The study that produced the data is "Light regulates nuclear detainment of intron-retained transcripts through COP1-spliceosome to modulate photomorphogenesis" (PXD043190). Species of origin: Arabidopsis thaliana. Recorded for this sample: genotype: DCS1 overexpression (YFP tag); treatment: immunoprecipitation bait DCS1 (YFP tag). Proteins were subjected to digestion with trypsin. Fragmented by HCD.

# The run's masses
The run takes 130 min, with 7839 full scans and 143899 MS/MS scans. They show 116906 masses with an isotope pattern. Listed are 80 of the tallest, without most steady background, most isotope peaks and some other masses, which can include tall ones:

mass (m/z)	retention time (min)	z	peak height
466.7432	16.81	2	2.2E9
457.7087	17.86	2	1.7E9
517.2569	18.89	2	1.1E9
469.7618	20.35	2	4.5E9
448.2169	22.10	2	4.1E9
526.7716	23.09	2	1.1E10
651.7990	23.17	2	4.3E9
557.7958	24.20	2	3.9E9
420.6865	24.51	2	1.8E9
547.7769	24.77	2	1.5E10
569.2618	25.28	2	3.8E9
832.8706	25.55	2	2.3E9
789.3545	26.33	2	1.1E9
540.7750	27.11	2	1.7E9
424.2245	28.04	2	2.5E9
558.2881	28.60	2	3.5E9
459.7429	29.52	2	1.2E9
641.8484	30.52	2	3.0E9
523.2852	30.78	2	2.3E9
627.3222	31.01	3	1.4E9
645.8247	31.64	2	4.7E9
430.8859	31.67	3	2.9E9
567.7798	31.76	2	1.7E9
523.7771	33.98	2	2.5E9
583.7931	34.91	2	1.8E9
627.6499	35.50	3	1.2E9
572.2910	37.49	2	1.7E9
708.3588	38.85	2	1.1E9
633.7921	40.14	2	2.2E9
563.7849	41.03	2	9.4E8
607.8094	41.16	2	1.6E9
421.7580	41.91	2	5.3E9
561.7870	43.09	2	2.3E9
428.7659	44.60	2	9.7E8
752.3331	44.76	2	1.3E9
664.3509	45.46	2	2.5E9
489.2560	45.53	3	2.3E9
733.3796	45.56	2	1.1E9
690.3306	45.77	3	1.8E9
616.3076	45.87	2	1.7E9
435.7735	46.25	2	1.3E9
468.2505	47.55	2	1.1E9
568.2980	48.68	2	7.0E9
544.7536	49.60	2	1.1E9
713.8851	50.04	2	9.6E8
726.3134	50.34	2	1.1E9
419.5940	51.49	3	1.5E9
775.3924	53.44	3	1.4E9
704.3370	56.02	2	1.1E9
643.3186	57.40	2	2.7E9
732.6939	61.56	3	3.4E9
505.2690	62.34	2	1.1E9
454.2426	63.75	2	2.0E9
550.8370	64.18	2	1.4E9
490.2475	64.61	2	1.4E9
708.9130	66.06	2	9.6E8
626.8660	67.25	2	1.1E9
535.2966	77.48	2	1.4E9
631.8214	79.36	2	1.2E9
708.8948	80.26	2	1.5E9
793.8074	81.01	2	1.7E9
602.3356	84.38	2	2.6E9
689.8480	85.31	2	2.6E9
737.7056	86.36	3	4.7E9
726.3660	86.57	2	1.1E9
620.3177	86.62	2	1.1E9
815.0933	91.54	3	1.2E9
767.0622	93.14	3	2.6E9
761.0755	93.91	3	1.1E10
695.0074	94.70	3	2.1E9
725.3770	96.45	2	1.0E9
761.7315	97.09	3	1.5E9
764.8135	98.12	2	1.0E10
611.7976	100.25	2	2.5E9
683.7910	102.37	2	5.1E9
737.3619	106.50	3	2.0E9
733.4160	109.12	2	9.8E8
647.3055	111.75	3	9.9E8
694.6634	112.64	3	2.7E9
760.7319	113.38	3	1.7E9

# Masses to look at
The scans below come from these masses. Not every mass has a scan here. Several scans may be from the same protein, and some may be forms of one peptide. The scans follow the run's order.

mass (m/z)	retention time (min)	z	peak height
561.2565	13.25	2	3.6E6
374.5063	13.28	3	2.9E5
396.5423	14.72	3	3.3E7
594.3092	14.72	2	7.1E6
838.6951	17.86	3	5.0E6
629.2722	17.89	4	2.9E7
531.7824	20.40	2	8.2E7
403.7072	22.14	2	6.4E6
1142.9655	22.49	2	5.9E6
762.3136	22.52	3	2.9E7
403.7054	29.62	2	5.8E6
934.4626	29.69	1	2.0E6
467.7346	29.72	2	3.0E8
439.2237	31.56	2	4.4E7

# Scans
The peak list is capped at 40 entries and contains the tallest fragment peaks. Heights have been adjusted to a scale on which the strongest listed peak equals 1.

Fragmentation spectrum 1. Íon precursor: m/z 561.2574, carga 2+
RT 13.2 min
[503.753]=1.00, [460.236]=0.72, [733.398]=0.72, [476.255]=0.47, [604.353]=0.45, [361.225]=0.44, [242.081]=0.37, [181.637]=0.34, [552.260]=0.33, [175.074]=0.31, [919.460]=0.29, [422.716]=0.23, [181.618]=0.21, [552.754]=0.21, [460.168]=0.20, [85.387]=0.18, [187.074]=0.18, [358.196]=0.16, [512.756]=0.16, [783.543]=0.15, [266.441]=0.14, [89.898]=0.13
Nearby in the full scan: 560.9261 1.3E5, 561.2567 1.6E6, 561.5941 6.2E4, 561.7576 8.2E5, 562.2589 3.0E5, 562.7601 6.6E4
Peaks accounted for: 361.225 [y3 +VSR] | 476.255 [y4 +D] | 604.353 [y5 +K] | 733.398 [y6 +E] | 919.460 [y8 +GE] | 460.236 [y8++] | 503.753 [y9++ +S] | 358.196 [y6-H2O++] | 422.716 [y7-H2O++] | 242.081 [b3-H2O] | 175.074 [a2] | 552.260 [precursor-H2O++] | 552.754 [precursor-NH3++] | 187.074 [internal GE]
Sequences that fit:
  DSGEEKDVSR, 0.99

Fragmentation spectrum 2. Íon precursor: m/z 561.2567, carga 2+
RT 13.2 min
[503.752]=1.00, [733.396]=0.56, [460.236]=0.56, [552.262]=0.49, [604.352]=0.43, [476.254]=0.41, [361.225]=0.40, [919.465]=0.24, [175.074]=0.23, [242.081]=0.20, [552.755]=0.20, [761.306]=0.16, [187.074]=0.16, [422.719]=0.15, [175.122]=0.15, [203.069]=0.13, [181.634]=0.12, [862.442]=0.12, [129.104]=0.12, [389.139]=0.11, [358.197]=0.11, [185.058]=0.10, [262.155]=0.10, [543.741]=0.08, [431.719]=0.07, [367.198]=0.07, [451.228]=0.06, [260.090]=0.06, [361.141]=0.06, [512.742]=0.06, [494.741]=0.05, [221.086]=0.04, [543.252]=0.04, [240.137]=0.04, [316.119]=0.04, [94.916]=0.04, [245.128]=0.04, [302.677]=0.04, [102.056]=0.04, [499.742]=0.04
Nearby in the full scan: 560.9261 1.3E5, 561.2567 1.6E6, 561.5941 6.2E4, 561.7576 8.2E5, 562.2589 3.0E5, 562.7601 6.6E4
Same precursor as scan 1 and at about the same time. Shared peaks include that scan's y3, y4, y5, y6, y8, y8++ and y9++.
Peaks accounted for: 175.122 [y1 +R] | 262.155 [y2 +S] | 361.225 [y3 +V] | 476.254 [y4 +D] | 604.352 [y5 +K] | 302.677 [y5++] | 733.396 [y6 +E] | 367.198 [y6++] | 862.442 [y7 +E] | 431.719 [y7++] | 919.465 [y8 +G] | 460.236 [y8++] | 503.752 [y9++ +S] | 203.069 [b2 +DS] | 260.090 [b3 +G] | 389.139 [b4 +E] | 761.306 [b7 +EKD] | 245.128 [y2-NH3] | 358.197 [y6-H2O++] | 422.719 [y7-H2O++] | 451.228 [y8-H2O++] | 494.741 [y9-H2O++] | 185.058 [b2-H2O] | 242.081 [b3-H2O] | 175.074 [a2] | 361.141 [a4] | 552.262 [precursor-H2O++] | 552.755 [precursor-NH3++] | 187.074 [internal GE] | 316.119 [internal GEE] | 102.056 [E immonium]
Sequences that fit:
  DSGEEKDVSR, 0.99

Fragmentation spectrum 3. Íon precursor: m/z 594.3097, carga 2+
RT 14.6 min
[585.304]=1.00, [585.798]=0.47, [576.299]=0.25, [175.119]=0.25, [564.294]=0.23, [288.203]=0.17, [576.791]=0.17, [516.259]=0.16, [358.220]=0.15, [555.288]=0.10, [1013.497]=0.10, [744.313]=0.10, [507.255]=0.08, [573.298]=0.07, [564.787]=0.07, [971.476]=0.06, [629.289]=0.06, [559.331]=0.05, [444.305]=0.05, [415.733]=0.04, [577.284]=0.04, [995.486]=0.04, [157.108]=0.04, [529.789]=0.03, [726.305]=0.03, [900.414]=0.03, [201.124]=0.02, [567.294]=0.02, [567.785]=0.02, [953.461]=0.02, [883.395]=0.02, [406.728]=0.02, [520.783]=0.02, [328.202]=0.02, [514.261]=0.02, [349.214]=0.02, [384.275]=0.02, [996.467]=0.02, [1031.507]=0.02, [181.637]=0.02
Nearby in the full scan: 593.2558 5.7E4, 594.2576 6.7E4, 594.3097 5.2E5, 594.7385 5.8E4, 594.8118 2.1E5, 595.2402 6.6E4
Peaks accounted for: 175.119 [y1 +R] | 288.203 [y2 +I] | 559.331 [y4 +RD] | 1031.507 [y8] | 516.259 [y8++] | 514.261 [b4] | 629.289 [b5 +D] | 900.414 [b7 +RD] | 1013.497 [b8 +I] | 507.255 [b8++] | 157.108 [y1-H2O] | 883.395 [b7-NH3] | 995.486 [b8-H2O] | 996.467 [b8-NH3] | 585.304 [precursor-H2O++] | 585.798 [precursor-NH3++]
Sequences that fit:
  REVEDRDIR, 0.95

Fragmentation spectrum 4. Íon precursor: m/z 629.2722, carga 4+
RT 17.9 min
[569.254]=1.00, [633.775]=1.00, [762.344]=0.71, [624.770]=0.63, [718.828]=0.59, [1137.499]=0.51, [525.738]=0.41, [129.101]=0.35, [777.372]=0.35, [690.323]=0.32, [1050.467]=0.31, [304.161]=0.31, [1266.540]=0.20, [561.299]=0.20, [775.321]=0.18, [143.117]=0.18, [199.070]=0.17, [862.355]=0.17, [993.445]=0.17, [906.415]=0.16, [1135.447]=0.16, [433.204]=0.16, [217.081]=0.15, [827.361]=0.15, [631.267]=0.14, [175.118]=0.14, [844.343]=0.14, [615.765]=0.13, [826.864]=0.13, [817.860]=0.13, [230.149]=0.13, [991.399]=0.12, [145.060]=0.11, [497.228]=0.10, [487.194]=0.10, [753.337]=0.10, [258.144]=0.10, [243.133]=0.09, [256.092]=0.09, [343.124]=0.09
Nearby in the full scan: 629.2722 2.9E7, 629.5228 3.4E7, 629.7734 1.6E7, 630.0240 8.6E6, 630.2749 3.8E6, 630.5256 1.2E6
Peaks accounted for: 175.118 [y1 +R] | 304.161 [y2 +E] | 433.204 [y3 +E] | 561.299 [y4 +K] | 777.372 [y6 +SE] | 906.415 [y7 +E] | 993.445 [y8 +S] | 497.228 [y8++] | 1050.467 [y9 +G] | 525.738 [y9++] | 1137.499 [y10 +S] | 569.254 [y10++] | 1266.540 [y11 +E] | 633.775 [y11++] | 690.323 [y12++ +L] | 718.828 [y13++ +G] | 762.344 [y14++ +S] | 826.864 [y15++ +E] | 230.149 [b2 +TK] | 631.267 [b6] | 775.321 [b8 +SG] | 862.355 [b9 +S] | 991.399 [b10 +E] | 1135.447 [b12 +SG] | 624.770 [b13++ +L] | 753.337 [y14-H2O++] | 817.860 [y15-H2O++] | 844.343 [b9-H2O] | 487.194 [b10-H2O++] | 615.765 [b13-H2O++] | 145.060 [internal SG] | 199.070 [internal SE-H2O] | 217.081 [internal SE] | 243.133 [internal LE] | 258.144 [internal EK] | 827.361 [y15++ 13C]
Sequences that fit:
  TKDGNDSGSESGLESGSESEKEER, 0.98

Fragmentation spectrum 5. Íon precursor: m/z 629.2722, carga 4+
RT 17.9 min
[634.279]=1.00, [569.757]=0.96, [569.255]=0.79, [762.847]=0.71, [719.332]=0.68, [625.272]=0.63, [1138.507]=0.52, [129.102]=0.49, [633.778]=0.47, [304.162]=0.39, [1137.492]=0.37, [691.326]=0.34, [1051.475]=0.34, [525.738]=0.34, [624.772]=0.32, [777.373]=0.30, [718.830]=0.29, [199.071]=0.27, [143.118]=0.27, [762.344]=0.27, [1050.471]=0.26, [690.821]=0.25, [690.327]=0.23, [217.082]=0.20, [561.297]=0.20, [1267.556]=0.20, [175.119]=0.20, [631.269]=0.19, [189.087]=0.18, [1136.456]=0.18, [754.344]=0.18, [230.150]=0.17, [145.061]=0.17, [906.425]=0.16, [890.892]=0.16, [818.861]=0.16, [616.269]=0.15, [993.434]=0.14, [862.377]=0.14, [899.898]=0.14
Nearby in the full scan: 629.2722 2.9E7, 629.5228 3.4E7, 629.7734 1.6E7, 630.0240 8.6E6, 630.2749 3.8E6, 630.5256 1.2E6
Same precursor as scan 4 and at about the same time. Recurring here: that scan's y9, y9++, y10, y10++, y11++, y12++, y13++ and y14++.
Peaks accounted for: 175.119 [y1 +R] | 304.162 [y2 +E] | 561.297 [y4 +KE] | 777.373 [y6 +SE] | 906.425 [y7 +E] | 1050.471 [y9 +GS] | 525.738 [y9++] | 1137.492 [y10 +S] | 569.255 [y10++] | 633.778 [y11++ +E] | 690.327 [y12++ +L] | 718.830 [y13++ +G] | 762.344 [y14++ +S] | 230.150 [b2 +TK] | 631.269 [b6] | 624.772 [b13++] | 145.061 [internal SG] | 189.087 [internal SE-CO] | 199.071 [internal SE-H2O] | 217.082 [internal SE] | 569.757 [y10++ 13C] | 1051.475 [y9 13C]
Sequences that fit:
  TKDGNDSGSESGLESGSESEKEER, 0.99

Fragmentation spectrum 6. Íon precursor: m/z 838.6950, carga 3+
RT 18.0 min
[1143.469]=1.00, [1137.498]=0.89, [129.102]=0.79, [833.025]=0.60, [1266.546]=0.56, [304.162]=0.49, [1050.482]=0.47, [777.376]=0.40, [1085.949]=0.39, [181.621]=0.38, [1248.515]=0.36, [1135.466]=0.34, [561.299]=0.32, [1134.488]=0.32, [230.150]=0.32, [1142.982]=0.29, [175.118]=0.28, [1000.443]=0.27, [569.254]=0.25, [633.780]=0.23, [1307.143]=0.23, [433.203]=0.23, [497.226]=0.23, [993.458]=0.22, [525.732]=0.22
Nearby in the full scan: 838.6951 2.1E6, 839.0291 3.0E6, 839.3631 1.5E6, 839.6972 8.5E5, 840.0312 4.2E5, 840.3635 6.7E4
Same neutral mass as scan 4, at another charge and at about the same time. Recurring here: that scan's y8, y8++, y9, y9++, y10, y10++, y11 and y11++.
Peaks accounted for: 175.118 [y1 +R] | 304.162 [y2 +E] | 433.203 [y3 +E] | 561.299 [y4 +K] | 777.376 [y6 +SE] | 993.458 [y8 +SE] | 497.226 [y8++] | 1050.482 [y9 +G] | 525.732 [y9++] | 1137.498 [y10 +S] | 569.254 [y10++] | 1266.546 [y11 +E] | 633.780 [y11++] | 1142.982 [y22++] | 230.150 [b2 +TK] | 1135.466 [b12] | 1248.515 [b13 +L] | 833.025 [precursor-NH3+++]
Sequences that fit:
  TKDGNDSGSESGLESGSESEKEER, 0.90

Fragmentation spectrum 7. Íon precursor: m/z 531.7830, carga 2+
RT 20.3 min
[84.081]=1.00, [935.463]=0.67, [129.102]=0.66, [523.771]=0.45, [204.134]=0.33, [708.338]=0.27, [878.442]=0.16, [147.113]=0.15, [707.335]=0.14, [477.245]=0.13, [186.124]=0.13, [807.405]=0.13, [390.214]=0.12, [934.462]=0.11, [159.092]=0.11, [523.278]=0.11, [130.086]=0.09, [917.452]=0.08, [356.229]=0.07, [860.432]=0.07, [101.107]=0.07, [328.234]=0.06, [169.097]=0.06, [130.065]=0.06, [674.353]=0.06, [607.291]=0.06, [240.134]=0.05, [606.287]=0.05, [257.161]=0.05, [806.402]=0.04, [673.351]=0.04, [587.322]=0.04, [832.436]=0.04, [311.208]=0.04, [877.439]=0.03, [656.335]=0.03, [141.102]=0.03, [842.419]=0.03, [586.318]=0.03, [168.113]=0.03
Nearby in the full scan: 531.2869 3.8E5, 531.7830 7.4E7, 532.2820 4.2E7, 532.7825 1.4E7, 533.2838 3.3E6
Peaks accounted for: 147.113 [y1 +K] | 204.134 [y2 +G] | 390.214 [y3 +W] | 477.245 [y4 +S] | 606.287 [y5 +E] | 707.335 [y6 +T] | 806.402 [y7 +V] | 877.439 [y8 +A] | 934.462 [y9 +G] | 186.124 [b2 +KG] | 257.161 [b3 +A] | 356.229 [b4 +V] | 586.318 [b6 +TE] | 673.351 [b7 +S] | 129.102 [y1-H2O] | 130.086 [y1-NH3] | 168.113 [b2-H2O] | 169.097 [b2-NH3] | 240.134 [b3-NH3] | 101.107 [a1] | 328.234 [a4] | 84.081 [K-NH3 immonium] | 159.092 [W immonium]
Sequences that fit:
  KGAVTESWGK, 0.99

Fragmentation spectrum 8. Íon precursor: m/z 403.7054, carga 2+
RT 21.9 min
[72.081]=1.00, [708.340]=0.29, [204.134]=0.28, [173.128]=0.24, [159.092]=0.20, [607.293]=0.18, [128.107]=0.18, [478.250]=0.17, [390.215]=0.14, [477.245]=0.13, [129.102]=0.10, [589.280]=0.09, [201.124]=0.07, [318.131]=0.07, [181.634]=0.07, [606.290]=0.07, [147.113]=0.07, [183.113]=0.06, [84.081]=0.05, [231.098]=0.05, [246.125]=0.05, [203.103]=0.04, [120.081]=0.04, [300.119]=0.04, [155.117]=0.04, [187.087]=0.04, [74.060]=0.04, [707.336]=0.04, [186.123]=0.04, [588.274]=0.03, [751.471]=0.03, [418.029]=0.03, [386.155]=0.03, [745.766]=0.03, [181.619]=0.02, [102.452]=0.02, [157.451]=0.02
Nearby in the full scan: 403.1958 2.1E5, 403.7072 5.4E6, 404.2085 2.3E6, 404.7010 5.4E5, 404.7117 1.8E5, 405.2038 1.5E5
Relative to scan 7, the neutral mass is about 256.16 Da lighter. The peaks in common include that scan's y1, y2, y3, y4, y5 and y6.
Peaks accounted for: 147.113 [y1 +K] | 204.134 [y2 +G] | 390.215 [y3 +W] | 477.245 [y4 +S] | 606.290 [y5 +E] | 707.336 [y6 +T] | 201.124 [b2 +VT] | 129.102 [y1-H2O] | 186.123 [y2-H2O] | 588.274 [y5-H2O] | 183.113 [b2-H2O] | 173.128 [a2] | 203.103 [internal TE-CO] | 231.098 [internal TE] | 300.119 [internal TES-H2O] | 318.131 [internal TES] | 72.081 [V immonium] | 74.060 [T immonium] | 84.081 [K-NH3 immonium] | 159.092 [W immonium]
Sequences that fit:
  VTESWGK, 0.99

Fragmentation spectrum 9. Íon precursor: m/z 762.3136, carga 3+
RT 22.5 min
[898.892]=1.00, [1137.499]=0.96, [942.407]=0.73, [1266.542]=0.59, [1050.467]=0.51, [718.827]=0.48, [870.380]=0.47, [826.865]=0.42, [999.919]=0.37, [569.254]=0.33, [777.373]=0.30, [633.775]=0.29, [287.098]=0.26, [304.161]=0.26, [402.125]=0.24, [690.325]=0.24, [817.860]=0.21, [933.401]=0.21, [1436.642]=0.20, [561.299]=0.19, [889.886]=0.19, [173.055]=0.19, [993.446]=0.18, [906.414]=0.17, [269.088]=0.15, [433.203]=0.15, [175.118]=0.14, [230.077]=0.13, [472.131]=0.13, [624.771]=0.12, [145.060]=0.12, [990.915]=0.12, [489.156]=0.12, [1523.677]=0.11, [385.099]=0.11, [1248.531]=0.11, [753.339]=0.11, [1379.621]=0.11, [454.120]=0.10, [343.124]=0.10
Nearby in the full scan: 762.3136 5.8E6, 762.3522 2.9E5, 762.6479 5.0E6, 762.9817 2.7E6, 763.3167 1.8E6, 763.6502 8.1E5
Compared with scan 4, the neutral mass is about 229.14 Da lighter. The peaks in common include scan 4's y8, y9, y10, y10++, y11, y11++, y13++ and y15++. Moved by the same mass: that scan's b6 to 402.125 (b4 here).
Peaks accounted for: 175.118 [y1 +R] | 304.161 [y2 +E] | 433.203 [y3 +E] | 561.299 [y4 +K] | 777.373 [y6 +SE] | 906.414 [y7 +E] | 993.446 [y8 +S] | 1050.467 [y9 +G] | 1137.499 [y10 +S] | 569.254 [y10++] | 1266.542 [y11 +E] | 633.775 [y11++] | 1379.621 [y12 +L] | 1436.642 [y13 +G] | 718.827 [y13++] | 1523.677 [y14 +S] | 826.865 [y15++ +E] | 870.380 [y16++ +S] | 898.892 [y17++ +G] | 942.407 [y18++ +S] | 999.919 [y19++ +D] | 173.055 [b2 +DG] | 287.098 [b3 +N] | 402.125 [b4 +D] | 489.156 [b5 +S] | 1248.531 [y11-H2O] | 624.771 [y11-H2O++] | 753.339 [y14-H2O++] | 817.860 [y15-H2O++] | 889.886 [y17-H2O++] | 933.401 [y18-H2O++] | 990.915 [y19-H2O++] | 269.088 [b3-H2O] | 385.099 [b4-NH3] | 472.131 [b5-NH3] | 145.060 [a2] | 230.077 [internal ND]
Sequences that fit:
  DGNDSGSESGLESGSESEKEER, 0.99

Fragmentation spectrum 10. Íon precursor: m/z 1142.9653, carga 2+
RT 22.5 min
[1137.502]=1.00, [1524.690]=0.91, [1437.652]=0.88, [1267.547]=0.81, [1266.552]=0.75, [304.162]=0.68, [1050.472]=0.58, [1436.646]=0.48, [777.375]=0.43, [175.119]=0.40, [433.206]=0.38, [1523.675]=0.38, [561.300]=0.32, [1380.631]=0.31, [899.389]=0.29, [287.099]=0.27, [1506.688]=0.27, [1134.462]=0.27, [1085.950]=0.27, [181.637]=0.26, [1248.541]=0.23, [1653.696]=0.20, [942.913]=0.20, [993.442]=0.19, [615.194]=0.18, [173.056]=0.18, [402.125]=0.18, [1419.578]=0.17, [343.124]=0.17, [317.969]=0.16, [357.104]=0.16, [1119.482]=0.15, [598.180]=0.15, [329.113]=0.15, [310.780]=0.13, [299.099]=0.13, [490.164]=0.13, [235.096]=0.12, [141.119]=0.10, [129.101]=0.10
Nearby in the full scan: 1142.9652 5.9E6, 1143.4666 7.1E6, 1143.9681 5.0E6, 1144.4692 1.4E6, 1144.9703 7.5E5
The same neutral mass as scan 9, in a different charge state and at about the same time. Shared peaks include scan 9's y4, y6, y8, y9, y10, y11, y13 and y14.
Peaks accounted for: 175.119 [y1 +R] | 304.162 [y2 +E] | 433.206 [y3 +E] | 561.300 [y4 +K] | 777.375 [y6 +SE] | 993.442 [y8 +SE] | 1050.472 [y9 +G] | 1137.502 [y10 +S] | 1266.552 [y11 +E] | 1436.646 [y13 +GL] | 1523.675 [y14 +S] | 173.056 [b2 +DG] | 287.099 [b3 +N] | 402.125 [b4 +D] | 1248.541 [y11-H2O] | 1134.462 [precursor-NH3++] | 1267.547 [y11 13C]
Sequences that fit:
  DGNDSGSESGLESGSESEKEER, 0.99

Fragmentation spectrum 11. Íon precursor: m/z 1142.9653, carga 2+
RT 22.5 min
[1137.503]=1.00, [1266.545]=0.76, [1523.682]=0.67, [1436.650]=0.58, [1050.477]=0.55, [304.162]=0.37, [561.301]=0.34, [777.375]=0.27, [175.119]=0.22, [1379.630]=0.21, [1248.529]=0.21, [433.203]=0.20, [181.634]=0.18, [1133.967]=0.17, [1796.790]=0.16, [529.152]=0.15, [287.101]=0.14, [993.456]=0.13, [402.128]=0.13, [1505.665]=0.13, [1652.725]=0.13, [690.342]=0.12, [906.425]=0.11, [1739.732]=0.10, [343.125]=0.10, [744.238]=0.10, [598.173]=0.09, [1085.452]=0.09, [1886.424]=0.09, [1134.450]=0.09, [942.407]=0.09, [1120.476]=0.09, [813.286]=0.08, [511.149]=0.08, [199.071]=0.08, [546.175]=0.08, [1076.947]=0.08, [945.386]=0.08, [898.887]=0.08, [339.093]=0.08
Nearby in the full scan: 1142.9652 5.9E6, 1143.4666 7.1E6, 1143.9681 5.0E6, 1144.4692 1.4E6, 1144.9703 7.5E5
The same precursor as scan 10 and at about the same time. Recurring here: scan 10's y4, y6, y8, y9, y10, y11, y13 and y14.
Peaks accounted for: 175.119 [y1 +R] | 304.162 [y2 +E] | 433.203 [y3 +E] | 561.301 [y4 +K] | 690.342 [y5 +E] | 777.375 [y6 +S] | 906.425 [y7 +E] | 993.456 [y8 +S] | 1050.477 [y9 +G] | 1137.503 [y10 +S] | 1266.545 [y11 +E] | 1379.630 [y12 +L] | 1436.650 [y13 +G] | 1523.682 [y14 +S] | 1652.725 [y15 +E] | 1739.732 [y16 +S] | 1796.790 [y17 +G] | 898.887 [y17++] | 942.407 [y18++ +S] | 1085.452 [y21++ +GND] | 287.101 [b3 +DGN] | 402.128 [b4 +D] | 546.175 [b6 +SG] | 1120.476 [y10-NH3] | 1248.529 [y11-H2O] | 1505.665 [y14-H2O] | 1076.947 [y21-NH3++] | 529.152 [b6-NH3] | 744.238 [b8-H2O] | 1133.967 [precursor-H2O++] | 1134.450 [precursor-NH3++]
Sequences that fit:
  DGNDSGSESGLESGSESEKEER, 0.99

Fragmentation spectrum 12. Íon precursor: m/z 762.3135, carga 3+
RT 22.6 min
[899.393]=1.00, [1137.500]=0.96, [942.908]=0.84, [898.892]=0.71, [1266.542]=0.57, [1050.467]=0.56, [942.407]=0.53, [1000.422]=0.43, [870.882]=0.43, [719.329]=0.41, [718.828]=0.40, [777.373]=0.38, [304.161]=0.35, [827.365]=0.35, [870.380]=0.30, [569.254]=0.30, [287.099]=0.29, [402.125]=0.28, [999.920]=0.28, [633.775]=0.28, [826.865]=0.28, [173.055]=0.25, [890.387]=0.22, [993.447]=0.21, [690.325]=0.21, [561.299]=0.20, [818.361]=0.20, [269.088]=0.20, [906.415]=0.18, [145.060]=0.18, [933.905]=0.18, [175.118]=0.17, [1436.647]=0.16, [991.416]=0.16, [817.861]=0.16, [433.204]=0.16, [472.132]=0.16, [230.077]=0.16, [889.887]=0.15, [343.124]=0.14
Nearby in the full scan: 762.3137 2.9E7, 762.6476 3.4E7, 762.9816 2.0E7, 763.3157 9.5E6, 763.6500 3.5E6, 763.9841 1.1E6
The same precursor as scan 9 and at about the same time. The peaks in common include scan 9's y11++, y13, y13++, y15++, y16++, y17++, y18++ and y19++.
Peaks accounted for: 175.118 [y1 +R] | 304.161 [y2 +E] | 433.204 [y3 +E] | 561.299 [y4 +K] | 777.373 [y6 +SE] | 906.415 [y7 +E] | 993.447 [y8 +S] | 1050.467 [y9 +G] | 1137.500 [y10 +S] | 569.254 [y10++] | 1266.542 [y11 +E] | 633.775 [y11++] | 1436.647 [y13 +GL] | 718.828 [y13++] | 826.865 [y15++ +ES] | 870.380 [y16++ +S] | 898.892 [y17++ +G] | 942.407 [y18++ +S] | 999.920 [y19++ +D] | 173.055 [b2 +DG] | 287.099 [b3 +N] | 402.125 [b4 +D] | 817.861 [y15-H2O++] | 889.887 [y17-H2O++] | 991.416 [y19-NH3++] | 269.088 [b3-H2O] | 472.132 [b5-NH3] | 145.060 [a2] | 230.077 [internal ND] | 719.329 [y13++ 13C] | 818.361 [y15-H2O++ 13C] | 827.365 [y15++ 13C] | 870.882 [y16++ 13C] | 890.387 [y17-H2O++ 13C] | 899.393 [y17++ 13C] | 942.908 [y18++ 13C] | 1000.422 [y19++ 13C]
Sequences that fit:
  DGNDSGSESGLESGSESEKEER, 0.99

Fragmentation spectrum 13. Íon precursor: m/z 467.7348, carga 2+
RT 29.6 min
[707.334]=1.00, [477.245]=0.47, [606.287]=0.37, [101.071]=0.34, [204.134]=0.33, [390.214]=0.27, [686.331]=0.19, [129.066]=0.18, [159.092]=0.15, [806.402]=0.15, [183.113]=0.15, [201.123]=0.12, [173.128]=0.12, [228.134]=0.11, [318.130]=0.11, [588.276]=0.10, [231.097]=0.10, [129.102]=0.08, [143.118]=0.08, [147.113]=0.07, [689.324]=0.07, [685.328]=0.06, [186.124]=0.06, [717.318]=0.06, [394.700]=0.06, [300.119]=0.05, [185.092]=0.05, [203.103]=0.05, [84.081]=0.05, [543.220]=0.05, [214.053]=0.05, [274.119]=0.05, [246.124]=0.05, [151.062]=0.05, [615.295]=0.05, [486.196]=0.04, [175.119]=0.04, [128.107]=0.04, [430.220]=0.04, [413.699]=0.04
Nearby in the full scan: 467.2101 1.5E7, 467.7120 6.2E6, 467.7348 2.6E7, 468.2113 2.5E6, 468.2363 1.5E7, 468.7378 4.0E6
Against scan 8, this peptide measures about 128.06 Da heavier. The peaks in common include scan 8's y1, y2, y3, y4, y5 and y6.
Peaks accounted for: 147.113 [y1 +K] | 204.134 [y2 +G] | 390.214 [y3 +W] | 477.245 [y4 +S] | 606.287 [y5 +E] | 707.334 [y6 +T] | 806.402 [y7 +V] | 129.066 [b2 +GA] | 228.134 [b3 +V] | 129.102 [y1-H2O] | 186.124 [y2-H2O] | 588.276 [y5-H2O] | 689.324 [y6-H2O] | 394.700 [y7-H2O++] | 430.220 [y8-H2O++] | 101.071 [a2] | 173.128 [internal VT-CO] | 183.113 [internal VT-H2O] | 201.123 [internal VT] | 203.103 [internal TE-CO] | 231.097 [internal TE] | 246.124 [internal SW-CO] | 274.119 [internal SW] | 300.119 [internal TES-H2O] | 318.130 [internal TES] | 84.081 [K-NH3 immonium] | 159.092 [W immonium]
Sequences that fit:
  GAVTESWGK, 0.99

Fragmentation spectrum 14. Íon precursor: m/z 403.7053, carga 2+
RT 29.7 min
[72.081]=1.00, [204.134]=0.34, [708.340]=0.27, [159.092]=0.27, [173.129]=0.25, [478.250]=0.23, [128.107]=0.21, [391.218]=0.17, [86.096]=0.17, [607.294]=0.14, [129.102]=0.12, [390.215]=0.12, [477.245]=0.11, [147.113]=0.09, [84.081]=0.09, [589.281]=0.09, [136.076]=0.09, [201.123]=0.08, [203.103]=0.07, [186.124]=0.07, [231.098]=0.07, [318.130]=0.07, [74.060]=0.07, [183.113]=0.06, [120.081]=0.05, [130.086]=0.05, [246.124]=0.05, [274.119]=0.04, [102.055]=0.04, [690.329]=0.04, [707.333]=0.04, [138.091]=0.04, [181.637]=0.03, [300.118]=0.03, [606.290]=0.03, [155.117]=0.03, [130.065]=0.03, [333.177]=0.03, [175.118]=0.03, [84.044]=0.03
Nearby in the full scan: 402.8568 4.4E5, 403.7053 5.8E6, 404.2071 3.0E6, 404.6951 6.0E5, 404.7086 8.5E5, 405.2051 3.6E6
Same precursor as scan 8, but 8 min later. The peaks in common include scan 8's b2, y1, y2, y3, y4, y5 and y6.
Peaks accounted for: 147.113 [y1 +K] | 204.134 [y2 +G] | 390.215 [y3 +W] | 477.245 [y4 +S] | 606.290 [y5 +E] | 707.333 [y6 +T] | 201.123 [b2 +VT] | 129.102 [y1-H2O] | 130.086 [y1-NH3] | 186.124 [y2-H2O] | 183.113 [b2-H2O] | 173.129 [a2] | 203.103 [internal TE-CO] | 231.098 [internal TE] | 246.124 [internal SW-CO] | 274.119 [internal SW] | 300.118 [internal TES-H2O] | 318.130 [internal TES] | 72.081 [V immonium] | 74.060 [T immonium] | 84.044 [E-H2O immonium] | 84.081 [K-NH3 immonium] | 102.055 [E immonium] | 159.092 [W immonium]
Sequences that fit:
  VTESWGK, 0.98

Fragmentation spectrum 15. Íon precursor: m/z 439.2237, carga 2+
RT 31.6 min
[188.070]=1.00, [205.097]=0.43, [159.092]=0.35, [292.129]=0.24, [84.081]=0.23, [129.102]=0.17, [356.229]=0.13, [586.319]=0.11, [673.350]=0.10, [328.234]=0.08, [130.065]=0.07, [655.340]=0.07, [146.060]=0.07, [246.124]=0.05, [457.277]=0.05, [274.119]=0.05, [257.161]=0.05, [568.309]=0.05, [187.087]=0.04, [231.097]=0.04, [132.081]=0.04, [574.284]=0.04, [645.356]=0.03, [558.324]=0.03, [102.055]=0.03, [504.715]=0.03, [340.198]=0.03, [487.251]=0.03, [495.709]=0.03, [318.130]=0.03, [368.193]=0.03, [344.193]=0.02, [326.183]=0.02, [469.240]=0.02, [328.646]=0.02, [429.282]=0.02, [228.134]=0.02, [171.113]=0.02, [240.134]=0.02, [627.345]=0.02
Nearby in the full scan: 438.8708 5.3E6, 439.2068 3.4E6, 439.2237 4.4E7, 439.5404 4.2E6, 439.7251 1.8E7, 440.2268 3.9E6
Compared with scan 7, the neutral mass is about 185.12 Da lighter. Recurring here: scan 7's b3, b4, b6 and b7. Moved by the same mass: that scan's y3 to 205.097 (y1 here), y4 to 292.129 (y2 here).
Peaks accounted for: 205.097 [y1 +W] | 292.129 [y2 +S] | 257.161 [b3 +KGA] | 356.229 [b4 +V] | 457.277 [b5 +T] | 586.319 [b6 +E] | 673.350 [b7 +S] | 187.087 [y1-H2O] | 274.119 [y2-H2O] | 240.134 [b3-NH3] | 568.309 [b6-H2O] | 655.340 [b7-H2O] | 328.234 [a4] | 429.282 [a5] | 558.324 [a6] | 645.356 [a7] | 171.113 [internal AV] | 228.134 [internal GAV] | 231.097 [internal TE] | 318.130 [internal TES] | 84.081 [K-NH3 immonium] | 102.055 [E immonium] | 159.092 [W immonium]
Sequences that fit:
  KGAVTESW, 0.99

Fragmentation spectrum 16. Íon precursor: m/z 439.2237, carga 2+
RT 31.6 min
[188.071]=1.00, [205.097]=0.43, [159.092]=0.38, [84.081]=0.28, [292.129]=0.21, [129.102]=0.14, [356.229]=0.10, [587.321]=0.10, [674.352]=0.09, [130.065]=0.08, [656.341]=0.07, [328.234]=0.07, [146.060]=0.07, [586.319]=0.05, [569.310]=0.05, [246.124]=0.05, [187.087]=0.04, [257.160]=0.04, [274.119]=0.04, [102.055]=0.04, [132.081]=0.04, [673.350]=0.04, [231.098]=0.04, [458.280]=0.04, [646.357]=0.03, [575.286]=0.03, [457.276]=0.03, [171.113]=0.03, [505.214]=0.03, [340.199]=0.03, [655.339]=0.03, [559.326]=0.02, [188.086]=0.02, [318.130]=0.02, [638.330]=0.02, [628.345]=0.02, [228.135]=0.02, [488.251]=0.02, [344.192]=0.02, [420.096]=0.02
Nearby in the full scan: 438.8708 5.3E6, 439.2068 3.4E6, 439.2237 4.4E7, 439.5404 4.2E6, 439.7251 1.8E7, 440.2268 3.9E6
Same precursor as scan 15 and at about the same time. Shared peaks include that scan's b3, b4, b5, b6, b7, y1 and y2.
Peaks accounted for: 205.097 [y1 +W] | 292.129 [y2 +S] | 257.160 [b3 +KGA] | 356.229 [b4 +V] | 457.276 [b5 +T] | 586.319 [b6 +E] | 673.350 [b7 +S] | 187.087 [y1-H2O] | 274.119 [y2-H2O] | 655.339 [b7-H2O] | 328.234 [a4] | 228.135 [internal GAV] | 318.130 [internal TES] | 84.081 [K-NH3 immonium] | 102.055 [E immonium] | 159.092 [W immonium]
Sequences that fit:
  KGAVTESW, 0.99

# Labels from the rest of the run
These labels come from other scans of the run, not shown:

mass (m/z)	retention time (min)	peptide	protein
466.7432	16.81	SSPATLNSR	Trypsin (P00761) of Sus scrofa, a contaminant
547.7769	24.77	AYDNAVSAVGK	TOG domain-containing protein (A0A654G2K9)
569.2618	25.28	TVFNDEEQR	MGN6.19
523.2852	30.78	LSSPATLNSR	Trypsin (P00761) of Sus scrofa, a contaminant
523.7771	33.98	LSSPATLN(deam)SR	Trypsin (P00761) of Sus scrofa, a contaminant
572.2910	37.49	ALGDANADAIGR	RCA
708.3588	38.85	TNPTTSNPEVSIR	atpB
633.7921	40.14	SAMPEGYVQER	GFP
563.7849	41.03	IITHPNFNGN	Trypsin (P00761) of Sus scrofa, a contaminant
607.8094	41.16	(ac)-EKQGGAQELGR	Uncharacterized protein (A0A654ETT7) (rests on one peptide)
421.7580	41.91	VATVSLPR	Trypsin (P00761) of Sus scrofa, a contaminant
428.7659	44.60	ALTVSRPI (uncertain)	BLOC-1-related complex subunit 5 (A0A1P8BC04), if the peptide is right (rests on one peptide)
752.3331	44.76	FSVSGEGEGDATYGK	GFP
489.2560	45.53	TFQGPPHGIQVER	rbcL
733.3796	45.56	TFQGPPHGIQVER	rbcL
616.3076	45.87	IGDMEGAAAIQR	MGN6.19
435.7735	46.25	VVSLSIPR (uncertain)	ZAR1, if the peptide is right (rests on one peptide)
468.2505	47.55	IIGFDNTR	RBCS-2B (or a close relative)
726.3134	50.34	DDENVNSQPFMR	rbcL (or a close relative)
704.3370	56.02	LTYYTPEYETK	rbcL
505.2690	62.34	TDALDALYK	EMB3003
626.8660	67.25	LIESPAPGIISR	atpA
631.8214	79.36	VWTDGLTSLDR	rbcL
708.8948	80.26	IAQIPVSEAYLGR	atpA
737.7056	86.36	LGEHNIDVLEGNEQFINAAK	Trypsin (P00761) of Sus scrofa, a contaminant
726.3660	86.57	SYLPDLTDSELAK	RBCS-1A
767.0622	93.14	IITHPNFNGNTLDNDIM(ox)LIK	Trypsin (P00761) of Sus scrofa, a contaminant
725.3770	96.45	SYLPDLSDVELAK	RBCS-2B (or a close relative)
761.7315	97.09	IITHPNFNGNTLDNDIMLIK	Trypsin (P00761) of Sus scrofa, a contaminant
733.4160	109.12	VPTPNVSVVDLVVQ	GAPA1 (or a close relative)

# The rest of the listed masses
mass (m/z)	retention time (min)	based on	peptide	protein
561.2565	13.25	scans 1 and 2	DSGEEKDVSR	MGN6.19
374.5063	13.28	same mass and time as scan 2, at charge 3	DSGEEKDVSR	MGN6.19
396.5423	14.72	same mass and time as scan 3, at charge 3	REVEDRDIR	MGN6.19
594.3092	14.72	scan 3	REVEDRDIR	MGN6.19
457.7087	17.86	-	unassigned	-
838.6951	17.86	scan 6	TKDGNDSGSESGLESGSESEKEER	MGN6.19
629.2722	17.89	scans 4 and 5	TKDGNDSGSESGLESGSESEKEER	MGN6.19
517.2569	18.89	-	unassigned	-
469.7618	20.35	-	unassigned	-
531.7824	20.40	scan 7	KGAVTESWGK	MGN6.19
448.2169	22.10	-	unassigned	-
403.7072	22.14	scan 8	VTESWGK	MGN6.19
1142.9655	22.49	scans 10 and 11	DGNDSGSESGLESGSESEKEER	MGN6.19
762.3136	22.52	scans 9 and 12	DGNDSGSESGLESGSESEKEER	MGN6.19
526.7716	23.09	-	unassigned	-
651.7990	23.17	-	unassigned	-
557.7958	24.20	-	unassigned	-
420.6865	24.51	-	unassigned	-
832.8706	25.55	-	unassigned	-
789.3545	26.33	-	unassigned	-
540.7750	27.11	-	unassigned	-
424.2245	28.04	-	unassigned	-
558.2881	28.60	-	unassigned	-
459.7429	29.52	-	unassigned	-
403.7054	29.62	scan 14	VTESWGK	MGN6.19
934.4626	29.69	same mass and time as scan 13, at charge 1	GAVTESWGK	MGN6.19
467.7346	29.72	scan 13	GAVTESWGK	MGN6.19
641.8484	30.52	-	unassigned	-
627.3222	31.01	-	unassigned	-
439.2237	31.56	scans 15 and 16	KGAVTESW	MGN6.19
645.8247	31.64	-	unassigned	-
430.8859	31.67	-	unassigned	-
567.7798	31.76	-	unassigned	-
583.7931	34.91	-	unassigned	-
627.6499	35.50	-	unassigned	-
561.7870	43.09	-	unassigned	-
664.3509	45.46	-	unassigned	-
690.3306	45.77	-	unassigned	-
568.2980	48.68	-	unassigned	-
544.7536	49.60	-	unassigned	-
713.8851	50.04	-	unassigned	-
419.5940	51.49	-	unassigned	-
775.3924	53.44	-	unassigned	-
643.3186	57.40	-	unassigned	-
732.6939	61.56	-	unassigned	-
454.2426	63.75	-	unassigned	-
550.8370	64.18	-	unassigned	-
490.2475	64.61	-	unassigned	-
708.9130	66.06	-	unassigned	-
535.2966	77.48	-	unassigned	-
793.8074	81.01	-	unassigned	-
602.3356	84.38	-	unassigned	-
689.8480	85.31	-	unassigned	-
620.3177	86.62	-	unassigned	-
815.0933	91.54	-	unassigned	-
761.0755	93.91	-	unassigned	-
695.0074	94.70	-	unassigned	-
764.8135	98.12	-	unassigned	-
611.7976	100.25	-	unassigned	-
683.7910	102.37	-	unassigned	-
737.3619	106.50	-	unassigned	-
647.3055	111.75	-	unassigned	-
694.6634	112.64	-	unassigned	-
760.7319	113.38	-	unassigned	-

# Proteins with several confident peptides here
- Scans 1, 2, 3, 4, 5, 6, 7, 8, 9, 10, 11, 12, 13, 14, 15 and 16: 8 peptides of Nucleic acid-binding protein (MGN6.19, F4JXC2). These scans cover residues 15-23, 37-46, 54-77 and 183-192 of its 351 residues.